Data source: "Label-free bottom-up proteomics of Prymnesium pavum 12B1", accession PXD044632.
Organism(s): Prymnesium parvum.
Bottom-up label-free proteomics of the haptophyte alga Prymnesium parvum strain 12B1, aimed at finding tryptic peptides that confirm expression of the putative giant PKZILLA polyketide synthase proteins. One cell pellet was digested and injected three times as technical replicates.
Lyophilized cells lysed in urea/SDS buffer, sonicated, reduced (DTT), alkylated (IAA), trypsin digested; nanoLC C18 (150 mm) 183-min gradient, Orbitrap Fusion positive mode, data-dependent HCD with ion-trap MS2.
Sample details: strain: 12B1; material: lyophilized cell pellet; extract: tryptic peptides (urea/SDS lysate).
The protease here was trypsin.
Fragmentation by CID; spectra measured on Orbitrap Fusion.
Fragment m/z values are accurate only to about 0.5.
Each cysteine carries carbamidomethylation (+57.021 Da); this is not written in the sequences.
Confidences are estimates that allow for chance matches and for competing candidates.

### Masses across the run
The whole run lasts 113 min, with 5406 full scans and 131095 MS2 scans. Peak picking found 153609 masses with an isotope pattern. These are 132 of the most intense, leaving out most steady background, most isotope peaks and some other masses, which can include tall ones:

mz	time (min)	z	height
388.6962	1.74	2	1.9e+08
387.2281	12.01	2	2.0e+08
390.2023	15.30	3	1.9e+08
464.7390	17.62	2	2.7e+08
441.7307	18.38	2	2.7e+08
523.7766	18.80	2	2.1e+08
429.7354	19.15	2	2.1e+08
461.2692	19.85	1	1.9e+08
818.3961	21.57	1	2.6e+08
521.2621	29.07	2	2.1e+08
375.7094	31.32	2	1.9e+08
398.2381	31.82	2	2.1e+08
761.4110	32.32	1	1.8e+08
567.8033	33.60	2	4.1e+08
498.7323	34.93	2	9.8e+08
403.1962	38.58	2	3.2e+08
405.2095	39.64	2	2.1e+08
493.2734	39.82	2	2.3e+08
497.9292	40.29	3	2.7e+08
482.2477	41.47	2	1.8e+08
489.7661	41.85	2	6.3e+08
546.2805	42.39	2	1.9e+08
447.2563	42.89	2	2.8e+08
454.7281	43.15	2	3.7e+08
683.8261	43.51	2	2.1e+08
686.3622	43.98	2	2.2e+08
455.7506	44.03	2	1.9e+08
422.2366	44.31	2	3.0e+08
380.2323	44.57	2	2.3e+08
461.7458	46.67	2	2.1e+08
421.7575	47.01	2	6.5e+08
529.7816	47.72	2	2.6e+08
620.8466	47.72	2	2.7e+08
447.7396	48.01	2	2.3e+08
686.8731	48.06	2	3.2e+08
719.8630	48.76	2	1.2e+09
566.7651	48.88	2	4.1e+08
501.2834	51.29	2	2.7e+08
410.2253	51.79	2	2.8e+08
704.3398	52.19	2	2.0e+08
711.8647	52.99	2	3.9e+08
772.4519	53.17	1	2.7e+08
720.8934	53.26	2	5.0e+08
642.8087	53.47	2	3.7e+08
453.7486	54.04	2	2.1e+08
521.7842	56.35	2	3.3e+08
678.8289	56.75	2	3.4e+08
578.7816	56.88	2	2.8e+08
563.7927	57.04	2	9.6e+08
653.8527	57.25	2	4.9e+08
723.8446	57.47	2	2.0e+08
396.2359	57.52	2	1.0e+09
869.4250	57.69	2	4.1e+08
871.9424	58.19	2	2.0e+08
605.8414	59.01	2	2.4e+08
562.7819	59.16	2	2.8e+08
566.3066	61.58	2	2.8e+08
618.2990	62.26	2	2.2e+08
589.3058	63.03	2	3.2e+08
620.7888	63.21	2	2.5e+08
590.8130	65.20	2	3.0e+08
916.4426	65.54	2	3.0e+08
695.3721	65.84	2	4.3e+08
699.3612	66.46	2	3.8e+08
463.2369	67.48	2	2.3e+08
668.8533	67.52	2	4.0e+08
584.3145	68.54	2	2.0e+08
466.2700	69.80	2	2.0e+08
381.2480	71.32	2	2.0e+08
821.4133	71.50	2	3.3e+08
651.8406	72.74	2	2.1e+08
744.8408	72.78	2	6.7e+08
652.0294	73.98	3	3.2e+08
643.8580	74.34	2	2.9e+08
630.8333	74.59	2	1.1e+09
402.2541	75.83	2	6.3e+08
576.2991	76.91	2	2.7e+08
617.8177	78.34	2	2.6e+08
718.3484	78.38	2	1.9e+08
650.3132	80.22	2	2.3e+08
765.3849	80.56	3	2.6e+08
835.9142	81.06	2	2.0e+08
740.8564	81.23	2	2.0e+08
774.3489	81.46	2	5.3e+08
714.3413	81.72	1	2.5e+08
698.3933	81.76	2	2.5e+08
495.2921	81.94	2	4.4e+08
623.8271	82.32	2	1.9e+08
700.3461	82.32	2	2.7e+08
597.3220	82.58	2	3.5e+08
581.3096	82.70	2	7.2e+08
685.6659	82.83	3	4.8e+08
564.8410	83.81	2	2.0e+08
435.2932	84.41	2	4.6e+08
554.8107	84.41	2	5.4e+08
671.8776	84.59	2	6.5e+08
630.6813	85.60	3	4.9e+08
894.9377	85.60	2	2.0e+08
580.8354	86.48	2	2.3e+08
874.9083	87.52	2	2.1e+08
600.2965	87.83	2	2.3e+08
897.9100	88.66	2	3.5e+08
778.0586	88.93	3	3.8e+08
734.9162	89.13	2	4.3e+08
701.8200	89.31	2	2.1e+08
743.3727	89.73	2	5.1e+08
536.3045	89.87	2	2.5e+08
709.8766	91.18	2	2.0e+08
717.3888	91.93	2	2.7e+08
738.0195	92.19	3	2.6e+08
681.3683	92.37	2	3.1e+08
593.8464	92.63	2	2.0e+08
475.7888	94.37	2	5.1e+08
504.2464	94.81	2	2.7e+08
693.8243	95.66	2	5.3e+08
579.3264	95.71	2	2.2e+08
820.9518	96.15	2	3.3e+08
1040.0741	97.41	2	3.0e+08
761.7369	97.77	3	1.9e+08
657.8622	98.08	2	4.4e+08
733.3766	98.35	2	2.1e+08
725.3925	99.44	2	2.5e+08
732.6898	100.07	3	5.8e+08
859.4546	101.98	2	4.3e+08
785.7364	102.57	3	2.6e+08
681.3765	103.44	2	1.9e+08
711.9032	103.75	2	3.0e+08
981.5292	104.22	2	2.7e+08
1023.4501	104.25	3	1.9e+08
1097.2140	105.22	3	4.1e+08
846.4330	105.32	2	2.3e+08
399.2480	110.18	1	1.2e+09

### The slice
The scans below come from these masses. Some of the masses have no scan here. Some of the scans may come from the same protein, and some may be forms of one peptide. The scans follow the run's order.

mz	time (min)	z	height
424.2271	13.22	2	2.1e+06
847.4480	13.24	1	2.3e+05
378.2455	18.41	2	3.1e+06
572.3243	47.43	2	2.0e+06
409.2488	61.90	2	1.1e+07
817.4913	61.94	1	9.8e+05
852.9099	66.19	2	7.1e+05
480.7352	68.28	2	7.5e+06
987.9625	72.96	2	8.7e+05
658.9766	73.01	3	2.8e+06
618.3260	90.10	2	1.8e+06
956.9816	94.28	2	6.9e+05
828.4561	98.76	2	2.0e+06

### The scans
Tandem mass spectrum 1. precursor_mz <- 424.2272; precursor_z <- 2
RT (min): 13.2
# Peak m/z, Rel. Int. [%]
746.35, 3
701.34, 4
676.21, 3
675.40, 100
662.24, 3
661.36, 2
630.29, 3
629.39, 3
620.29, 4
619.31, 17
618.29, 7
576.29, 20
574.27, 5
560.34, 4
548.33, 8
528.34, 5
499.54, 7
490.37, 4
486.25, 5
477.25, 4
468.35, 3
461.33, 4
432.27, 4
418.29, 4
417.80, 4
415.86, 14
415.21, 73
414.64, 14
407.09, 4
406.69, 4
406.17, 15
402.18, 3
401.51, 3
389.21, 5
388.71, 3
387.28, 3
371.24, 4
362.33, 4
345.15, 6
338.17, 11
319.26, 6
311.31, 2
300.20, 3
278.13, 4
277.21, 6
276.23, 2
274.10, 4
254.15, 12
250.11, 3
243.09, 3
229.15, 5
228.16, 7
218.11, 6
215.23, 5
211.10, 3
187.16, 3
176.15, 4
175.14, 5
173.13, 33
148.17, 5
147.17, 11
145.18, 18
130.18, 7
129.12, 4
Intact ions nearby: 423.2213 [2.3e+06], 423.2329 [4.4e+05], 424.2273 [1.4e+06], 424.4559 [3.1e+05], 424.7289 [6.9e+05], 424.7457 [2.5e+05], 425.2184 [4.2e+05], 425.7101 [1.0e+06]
Peak labels: 147.17: y1 +K, 218.11: y2 +A, 319.26: y3 +T, 432.27: y4 +L, 560.34: y5 +Q, 675.40: y6 +D, 338.17: y6(2+), 746.35: y7 +A, 173.13: b2 +TA, 701.34: b7, 129.12: y1-H2O, 145.18: a2, 415.21: prec-H2O(2+), 676.21: y6 M+1
Top hit: TADQLTAK
Chance of being right: 0.98
From: Hydroxylamine reductase (AB1Y20_016889, A0AB34IBF6)

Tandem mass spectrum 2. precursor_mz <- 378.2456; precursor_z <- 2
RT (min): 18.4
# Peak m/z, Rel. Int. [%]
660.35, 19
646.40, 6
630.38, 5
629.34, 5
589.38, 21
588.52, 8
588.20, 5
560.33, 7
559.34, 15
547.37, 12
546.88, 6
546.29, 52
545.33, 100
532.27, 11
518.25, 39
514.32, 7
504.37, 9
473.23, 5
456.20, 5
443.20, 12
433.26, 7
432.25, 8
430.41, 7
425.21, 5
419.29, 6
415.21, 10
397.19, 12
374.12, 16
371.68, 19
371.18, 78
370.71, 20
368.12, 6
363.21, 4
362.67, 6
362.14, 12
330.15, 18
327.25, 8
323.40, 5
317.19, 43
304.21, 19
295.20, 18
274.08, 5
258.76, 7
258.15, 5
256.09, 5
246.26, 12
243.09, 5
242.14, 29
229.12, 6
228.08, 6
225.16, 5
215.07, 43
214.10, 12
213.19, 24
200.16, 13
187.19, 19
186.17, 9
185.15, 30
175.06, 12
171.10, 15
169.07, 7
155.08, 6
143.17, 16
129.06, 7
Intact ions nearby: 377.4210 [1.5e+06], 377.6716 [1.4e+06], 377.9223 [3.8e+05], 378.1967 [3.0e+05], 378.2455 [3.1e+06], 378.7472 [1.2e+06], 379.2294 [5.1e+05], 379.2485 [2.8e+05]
Peak labels: -
Top hit: unidentified

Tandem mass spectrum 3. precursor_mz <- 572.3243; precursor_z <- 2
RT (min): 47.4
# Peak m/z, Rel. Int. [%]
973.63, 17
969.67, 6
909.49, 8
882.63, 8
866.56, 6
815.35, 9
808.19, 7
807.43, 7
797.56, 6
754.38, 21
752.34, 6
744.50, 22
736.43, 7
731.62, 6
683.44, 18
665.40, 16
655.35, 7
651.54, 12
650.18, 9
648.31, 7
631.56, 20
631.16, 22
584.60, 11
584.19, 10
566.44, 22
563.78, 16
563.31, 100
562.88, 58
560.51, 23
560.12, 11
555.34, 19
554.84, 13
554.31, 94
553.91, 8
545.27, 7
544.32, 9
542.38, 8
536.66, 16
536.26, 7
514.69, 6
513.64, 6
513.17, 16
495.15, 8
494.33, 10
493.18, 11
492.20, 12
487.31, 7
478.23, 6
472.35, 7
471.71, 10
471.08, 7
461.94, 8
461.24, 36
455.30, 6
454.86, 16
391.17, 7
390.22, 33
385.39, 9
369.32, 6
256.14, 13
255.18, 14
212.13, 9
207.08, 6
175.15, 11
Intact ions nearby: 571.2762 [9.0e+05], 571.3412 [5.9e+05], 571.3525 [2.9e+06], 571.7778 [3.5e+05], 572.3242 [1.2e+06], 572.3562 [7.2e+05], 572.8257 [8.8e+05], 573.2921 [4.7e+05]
Peak labels: 175.15: y1 +R, 390.22: y3 +QS, 461.24: y4 +A, 560.51: y5 +V, 631.16: y6 +A, 744.50: y7 +L, 815.35: y8 +A, 973.63: y10 +GT, 487.31: y10(2+), 513.17: b6, 584.19: b7 +A, 683.44: b8 +V, 754.38: b9 +A, 882.63: b10 +Q, 969.67: b11 +S, 542.38: y5-H2O, 797.56: y8-H2O, 566.44: b7-H2O, 665.40: b8-H2O, 736.43: b9-H2O, 655.35: a8, 563.31: prec-H2O(2+), 391.17: y3 M+1
Top hit: AVGTALAVAQSR
Chance of being right: 0.99
From: Phosphoglycerate mutase (AB1Y20_004541, A0AB34IZ21)

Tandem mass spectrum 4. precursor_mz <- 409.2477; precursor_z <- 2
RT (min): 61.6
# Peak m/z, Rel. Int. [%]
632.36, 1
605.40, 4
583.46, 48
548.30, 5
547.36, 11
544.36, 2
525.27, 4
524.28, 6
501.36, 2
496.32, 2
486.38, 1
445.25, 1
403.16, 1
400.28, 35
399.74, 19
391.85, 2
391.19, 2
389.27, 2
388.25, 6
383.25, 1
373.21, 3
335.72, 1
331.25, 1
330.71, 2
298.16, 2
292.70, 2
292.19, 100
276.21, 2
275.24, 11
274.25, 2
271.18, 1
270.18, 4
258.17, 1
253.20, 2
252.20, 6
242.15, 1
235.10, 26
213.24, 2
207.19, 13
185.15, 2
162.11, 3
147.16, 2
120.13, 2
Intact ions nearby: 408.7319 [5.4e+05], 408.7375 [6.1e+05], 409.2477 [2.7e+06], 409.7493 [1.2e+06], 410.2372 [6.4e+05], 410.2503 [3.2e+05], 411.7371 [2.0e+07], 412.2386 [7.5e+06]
Peak labels: 274.25: y2 +VR, 373.21: y3 +V, 583.46: y5 +PL, 292.19: y5(2+), 235.10: b2 +FS, 207.19: a2, 400.28: prec-H2O(2+)
Top hit: FSPLVVR
Chance of being right: 0.99
From: Uncharacterized protein (AB1Y20_002318, A0AB34JBE3)

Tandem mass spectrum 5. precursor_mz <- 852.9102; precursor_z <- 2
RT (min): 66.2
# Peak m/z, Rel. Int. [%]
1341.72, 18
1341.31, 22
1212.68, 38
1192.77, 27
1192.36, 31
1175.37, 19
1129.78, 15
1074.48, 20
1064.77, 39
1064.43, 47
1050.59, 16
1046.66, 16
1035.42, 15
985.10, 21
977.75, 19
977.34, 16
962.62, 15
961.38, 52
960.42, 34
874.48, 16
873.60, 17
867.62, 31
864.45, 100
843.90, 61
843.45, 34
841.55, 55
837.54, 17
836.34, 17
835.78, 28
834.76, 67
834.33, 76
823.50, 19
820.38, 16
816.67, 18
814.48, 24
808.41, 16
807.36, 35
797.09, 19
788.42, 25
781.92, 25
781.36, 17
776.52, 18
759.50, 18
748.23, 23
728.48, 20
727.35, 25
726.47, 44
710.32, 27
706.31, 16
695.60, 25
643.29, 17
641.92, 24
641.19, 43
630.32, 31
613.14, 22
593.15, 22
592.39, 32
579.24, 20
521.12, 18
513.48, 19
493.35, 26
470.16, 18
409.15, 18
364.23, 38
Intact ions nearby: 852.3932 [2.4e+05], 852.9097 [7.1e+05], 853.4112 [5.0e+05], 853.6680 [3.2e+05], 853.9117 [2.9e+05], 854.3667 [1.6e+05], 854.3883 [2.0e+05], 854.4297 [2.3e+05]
Peak labels: 364.23: y3 +GCK, 493.35: y4 +E, 592.39: y5 +V, 807.36: y7 +SQ, 864.45: y8 +G, 977.75: y9 +L, 1064.43: y10 +S, 1192.36: y11 +Q, 781.92: y14(2+) +EQL, 513.48: b5, 641.19: b6 +Q, 841.55: b8 +SL, 1212.68: b12, 1341.72: b13 +E, 710.32: b7-H2O, 823.50: b8-H2O, 843.90: prec-H2O(2+), 808.41: y7 M+1
Top hit: AAEQLQSLGSQVEGCK
Chance of being right: 0.99
From: Uncharacterized protein (AB1Y20_000722, A0AB34K5L2)

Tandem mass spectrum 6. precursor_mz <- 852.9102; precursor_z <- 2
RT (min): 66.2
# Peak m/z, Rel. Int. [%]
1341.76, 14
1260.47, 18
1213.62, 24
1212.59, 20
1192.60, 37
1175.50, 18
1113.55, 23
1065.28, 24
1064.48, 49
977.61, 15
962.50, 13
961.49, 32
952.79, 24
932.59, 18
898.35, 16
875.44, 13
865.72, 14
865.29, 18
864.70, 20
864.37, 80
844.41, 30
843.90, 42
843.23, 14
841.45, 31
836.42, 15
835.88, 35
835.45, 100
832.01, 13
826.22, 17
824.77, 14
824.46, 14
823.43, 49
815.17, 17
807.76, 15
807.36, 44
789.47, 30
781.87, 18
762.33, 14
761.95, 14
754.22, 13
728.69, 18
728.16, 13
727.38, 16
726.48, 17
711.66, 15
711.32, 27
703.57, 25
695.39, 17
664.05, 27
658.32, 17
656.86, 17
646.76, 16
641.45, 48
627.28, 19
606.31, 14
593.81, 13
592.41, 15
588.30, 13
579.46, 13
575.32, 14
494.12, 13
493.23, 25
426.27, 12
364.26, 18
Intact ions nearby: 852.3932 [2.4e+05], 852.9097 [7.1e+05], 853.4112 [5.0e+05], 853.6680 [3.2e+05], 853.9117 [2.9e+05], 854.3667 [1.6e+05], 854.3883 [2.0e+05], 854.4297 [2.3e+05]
Same precursor as scan 5 and at about the same time. Shared peaks include scan 5's y4, y5, y7, y8, y9, y10, y11 and y14(2+).
Peak labels: 364.26: y3 +GCK, 493.23: y4 +E, 592.41: y5 +V, 807.36: y7 +SQ, 864.37: y8 +G, 977.61: y9 +L, 1064.48: y10 +S, 1192.60: y11 +Q, 781.87: y14(2+) +EQL, 641.45: b6, 841.45: b8 +SL, 898.35: b9 +G, 1113.55: b11 +SQ, 1212.59: b12 +V, 1341.76: b13 +E, 1175.50: y11-NH3, 711.32: b7-NH3, 823.43: b8-H2O, 843.90: prec-H2O(2+), 1065.28: y10 M+1
Top hit: AAEQLQSLGSQVEGCK
Chance of being right: 0.99
From: Uncharacterized protein (AB1Y20_000722, A0AB34K5L2)

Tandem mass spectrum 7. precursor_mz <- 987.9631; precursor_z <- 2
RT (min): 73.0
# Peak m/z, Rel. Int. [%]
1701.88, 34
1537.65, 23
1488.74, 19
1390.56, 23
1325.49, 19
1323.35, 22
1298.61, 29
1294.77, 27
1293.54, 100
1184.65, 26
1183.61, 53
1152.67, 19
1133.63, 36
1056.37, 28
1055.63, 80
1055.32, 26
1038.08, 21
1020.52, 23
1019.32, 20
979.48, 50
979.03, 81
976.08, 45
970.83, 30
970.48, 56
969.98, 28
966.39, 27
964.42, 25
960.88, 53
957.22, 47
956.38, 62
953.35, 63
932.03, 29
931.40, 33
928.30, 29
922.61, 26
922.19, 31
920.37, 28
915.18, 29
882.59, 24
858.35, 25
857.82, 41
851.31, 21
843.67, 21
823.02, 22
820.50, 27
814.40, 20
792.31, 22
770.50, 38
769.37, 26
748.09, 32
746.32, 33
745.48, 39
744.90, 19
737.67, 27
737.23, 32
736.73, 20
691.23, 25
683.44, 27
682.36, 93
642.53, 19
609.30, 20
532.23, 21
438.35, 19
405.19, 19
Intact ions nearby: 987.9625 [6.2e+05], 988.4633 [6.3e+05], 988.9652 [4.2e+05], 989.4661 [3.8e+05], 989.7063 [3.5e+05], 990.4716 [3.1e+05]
Peak labels: 438.35: y3 +YQK, 682.36: y5 +PF, 956.38: y7 +NC, 1055.63: y8 +V, 1183.61: y9 +K, 1298.61: y10 +D, 857.82: y14(2+), 931.40: y15(2+) +F, 792.31: b7, 920.37: b8 +K, 1133.63: b10 +VN, 1293.54: b11 +C, 1390.56: b12 +P, 1537.65: b13 +F, 769.37: b13(2+), 820.50: y13-H2O(2+), 922.61: y15-H2O(2+), 979.03: prec-H2O(2+), 683.44: y5 M+1, 957.22: y7 M+1, 1184.65: y9 M+1
Top hit: IFGTEEDKVNCPFYQK
Chance of being right: 0.99
From: Uncharacterized protein (AB1Y20_016725, A0AB34I945)

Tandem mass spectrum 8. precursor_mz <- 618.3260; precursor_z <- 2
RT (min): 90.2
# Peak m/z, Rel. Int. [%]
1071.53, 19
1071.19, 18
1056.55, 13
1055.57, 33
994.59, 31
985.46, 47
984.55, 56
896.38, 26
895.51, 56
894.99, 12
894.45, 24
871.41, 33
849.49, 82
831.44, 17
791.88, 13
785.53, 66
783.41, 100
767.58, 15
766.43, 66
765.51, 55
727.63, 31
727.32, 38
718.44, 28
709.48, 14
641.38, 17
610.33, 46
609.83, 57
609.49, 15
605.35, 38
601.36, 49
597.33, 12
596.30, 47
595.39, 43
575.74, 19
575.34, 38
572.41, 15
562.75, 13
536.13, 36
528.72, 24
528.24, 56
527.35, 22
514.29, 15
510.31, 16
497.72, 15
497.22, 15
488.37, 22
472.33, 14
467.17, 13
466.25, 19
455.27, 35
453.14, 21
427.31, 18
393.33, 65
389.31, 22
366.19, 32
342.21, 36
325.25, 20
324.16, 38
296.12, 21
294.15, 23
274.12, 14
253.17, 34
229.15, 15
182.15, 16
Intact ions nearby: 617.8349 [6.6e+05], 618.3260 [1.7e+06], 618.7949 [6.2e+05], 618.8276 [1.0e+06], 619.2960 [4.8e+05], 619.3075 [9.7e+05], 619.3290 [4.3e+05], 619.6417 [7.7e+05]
Peak labels: 294.15: y2 +FK, 466.25: y4 +TA, 595.39: y5 +E, 765.51: y7 +GL, 894.45: y8 +E, 497.22: y9(2+) +V, 342.21: b3 +ELV, 528.24: b5 +EG, 641.38: b6 +L, 871.41: b8 +ET, 324.16: b3-H2O, 510.31: b5-H2O, 1071.53: b10-H2O, 609.49: prec-H2O(2+)
Top hit: ELVEGLETAFK
Chance of being right: 0.99
From: Alpha,alpha-trehalose-phosphate synthase (UDP-forming) (AB1Y20_012486, A0AB34IKU1)

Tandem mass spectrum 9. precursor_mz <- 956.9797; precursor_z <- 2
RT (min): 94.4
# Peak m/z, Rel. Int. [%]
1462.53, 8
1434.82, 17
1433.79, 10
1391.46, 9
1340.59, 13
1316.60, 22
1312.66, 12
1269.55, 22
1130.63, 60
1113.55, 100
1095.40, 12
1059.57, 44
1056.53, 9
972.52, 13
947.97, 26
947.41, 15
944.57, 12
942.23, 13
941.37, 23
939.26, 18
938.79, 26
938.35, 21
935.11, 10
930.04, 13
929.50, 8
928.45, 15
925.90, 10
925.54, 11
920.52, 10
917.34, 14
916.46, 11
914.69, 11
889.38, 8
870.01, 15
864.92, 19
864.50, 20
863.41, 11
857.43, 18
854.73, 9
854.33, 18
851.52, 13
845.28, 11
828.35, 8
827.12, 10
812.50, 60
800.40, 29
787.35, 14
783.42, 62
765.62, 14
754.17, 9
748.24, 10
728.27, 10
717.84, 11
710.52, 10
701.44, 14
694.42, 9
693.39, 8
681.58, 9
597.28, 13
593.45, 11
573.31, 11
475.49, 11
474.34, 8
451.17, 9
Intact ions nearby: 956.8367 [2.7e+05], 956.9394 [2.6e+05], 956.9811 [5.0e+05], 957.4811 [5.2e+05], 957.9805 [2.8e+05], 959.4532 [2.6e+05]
Peak labels: 972.52: y9, 1059.57: y10 +S, 1130.63: y11 +A, 1316.60: y12 +W, 812.50: y15(2+) +PPL, 870.01: y16(2+) +D, 597.28: b6, 783.42: b7 +W, 854.33: b8 +A, 941.37: b9 +S, 857.43: y8-H2O, 1113.55: y11-NH3, 947.97: prec-H2O(2+), 942.23: b9 M+1
Top hit: SSDPPLWASPNTELALSK
Chance of being right: 0.90
From: Uncharacterized protein (AB1Y20_000722, A0AB34K5L2)

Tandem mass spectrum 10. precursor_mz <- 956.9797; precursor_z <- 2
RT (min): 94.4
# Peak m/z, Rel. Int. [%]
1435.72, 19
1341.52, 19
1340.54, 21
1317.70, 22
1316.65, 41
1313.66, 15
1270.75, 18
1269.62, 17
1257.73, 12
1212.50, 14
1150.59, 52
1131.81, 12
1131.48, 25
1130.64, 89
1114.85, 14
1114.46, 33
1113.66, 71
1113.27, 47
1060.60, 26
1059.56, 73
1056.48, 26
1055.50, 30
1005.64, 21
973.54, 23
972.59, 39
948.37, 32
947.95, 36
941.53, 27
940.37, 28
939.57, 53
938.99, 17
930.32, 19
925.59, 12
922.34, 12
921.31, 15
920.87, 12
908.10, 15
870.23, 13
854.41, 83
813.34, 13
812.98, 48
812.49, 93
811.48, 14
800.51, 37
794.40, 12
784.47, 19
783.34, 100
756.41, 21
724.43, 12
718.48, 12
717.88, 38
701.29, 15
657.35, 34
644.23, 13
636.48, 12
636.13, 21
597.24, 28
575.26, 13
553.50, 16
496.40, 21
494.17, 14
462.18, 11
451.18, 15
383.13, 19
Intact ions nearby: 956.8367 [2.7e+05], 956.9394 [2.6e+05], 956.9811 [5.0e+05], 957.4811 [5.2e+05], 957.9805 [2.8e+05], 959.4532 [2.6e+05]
Same precursor as scan 9 and at about the same time. The peaks in common include that scan's b7, b8, y9, y10, y11, y12, y15(2+) and y16(2+).
Peak labels: 972.59: y9, 1059.56: y10 +S, 1130.64: y11 +A, 1316.65: y12 +W, 812.49: y15(2+) +PPL, 870.23: y16(2+) +D, 597.24: b6, 783.34: b7 +W, 854.41: b8 +A, 947.95: prec-H2O(2+), 784.47: b7 M+1, 973.54: y9 M+1, 1060.60: y10 M+1, 1131.48: y11 M+1, 1317.70: y12 M+1
Top hit: SSDPPLWASPNTELALSK
Chance of being right: 0.90
From: Uncharacterized protein (AB1Y20_000722, A0AB34K5L2)

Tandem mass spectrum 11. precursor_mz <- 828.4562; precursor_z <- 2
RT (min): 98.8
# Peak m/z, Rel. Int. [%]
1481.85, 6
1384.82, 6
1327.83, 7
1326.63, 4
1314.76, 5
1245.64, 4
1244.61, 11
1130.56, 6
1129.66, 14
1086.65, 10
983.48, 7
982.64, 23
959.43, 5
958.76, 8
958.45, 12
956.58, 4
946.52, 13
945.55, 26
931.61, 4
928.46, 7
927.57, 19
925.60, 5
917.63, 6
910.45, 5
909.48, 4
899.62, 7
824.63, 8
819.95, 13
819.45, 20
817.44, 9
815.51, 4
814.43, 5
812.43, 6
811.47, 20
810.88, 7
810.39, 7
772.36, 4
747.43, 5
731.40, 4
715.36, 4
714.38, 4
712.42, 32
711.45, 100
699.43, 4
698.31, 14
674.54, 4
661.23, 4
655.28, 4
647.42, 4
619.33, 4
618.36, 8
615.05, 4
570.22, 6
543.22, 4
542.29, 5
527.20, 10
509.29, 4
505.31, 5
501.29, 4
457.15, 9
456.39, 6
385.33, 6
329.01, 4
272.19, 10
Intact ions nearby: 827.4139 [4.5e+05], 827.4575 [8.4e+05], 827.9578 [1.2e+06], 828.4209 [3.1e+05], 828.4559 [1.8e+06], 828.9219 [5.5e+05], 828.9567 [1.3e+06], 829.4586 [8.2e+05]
Peak labels: 272.19: y2 +PR, 385.33: y3 +L, 456.39: y4 +A, 711.45: y7 +PGT, 824.63: y8 +L, 925.60: y9 +T, 982.64: y10 +G, 1129.66: y11 +F, 1244.61: y12 +D, 527.20: b5, 731.40: b7 +FG, 945.55: b9 +TL, 1384.82: b14, 1481.85: b15 +P, 509.29: b5-H2O, 714.38: b7-NH3, 814.43: b8-H2O, 927.57: b9-H2O, 917.63: a9, 819.45: prec-H2O(2+), 712.42: y7 M+1, 946.52: b9 M+1, 983.48: y10 M+1, 1130.56: y11 M+1, 1245.64: y12 M+1
Top hit: LLGQDFGTLPGTALPR
Chance of being right: 0.99
From: Hydroxylamine reductase (AB1Y20_016889, A0AB34IBF6)

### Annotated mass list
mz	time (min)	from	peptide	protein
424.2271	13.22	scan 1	TADQLTAK	Hydroxylamine reductase (A0AB34IBF6)
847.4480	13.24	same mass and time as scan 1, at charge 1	TADQLTAK	Hydroxylamine reductase (A0AB34IBF6)
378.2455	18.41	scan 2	unlabelled	-
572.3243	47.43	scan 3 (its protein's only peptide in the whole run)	AVGTALAVAQSR	Phosphoglycerate mutase (A0AB34IZ21) (rests on one peptide)
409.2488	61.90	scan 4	FSPLVVR	Uncharacterized protein (A0AB34JBE3)
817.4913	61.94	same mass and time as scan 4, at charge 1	FSPLVVR	Uncharacterized protein (A0AB34JBE3)
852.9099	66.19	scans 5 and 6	AAEQLQSLGSQVEGCK	Uncharacterized protein (A0AB34K5L2)
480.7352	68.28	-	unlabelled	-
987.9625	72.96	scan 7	IFGTEEDKVNCPFYQK	Uncharacterized protein (A0AB34I945)
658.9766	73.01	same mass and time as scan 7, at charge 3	IFGTEEDKVNCPFYQK	Uncharacterized protein (A0AB34I945)
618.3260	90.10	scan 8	ELVEGLETAFK	Alpha,alpha-trehalose-phosphate synthase (UDP-forming) (A0AB34IKU1)
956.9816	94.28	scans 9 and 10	SSDPPLWASPNTELALSK	Uncharacterized protein (A0AB34K5L2)
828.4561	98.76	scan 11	LLGQDFGTLPGTALPR	Hydroxylamine reductase (A0AB34IBF6)

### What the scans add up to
- Scans 1 and 11: 2 peptides of Hydroxylamine reductase (AB1Y20_016889, A0AB34IBF6). These scans cover residues 87-94 and 452-467 of its 572 residues.
- Scans 5, 6, 9 and 10: 2 peptides of Uncharacterized protein (AB1Y20_000722, A0AB34K5L2). These scans cover residues 87-104 and 108-123 of its 198 residues.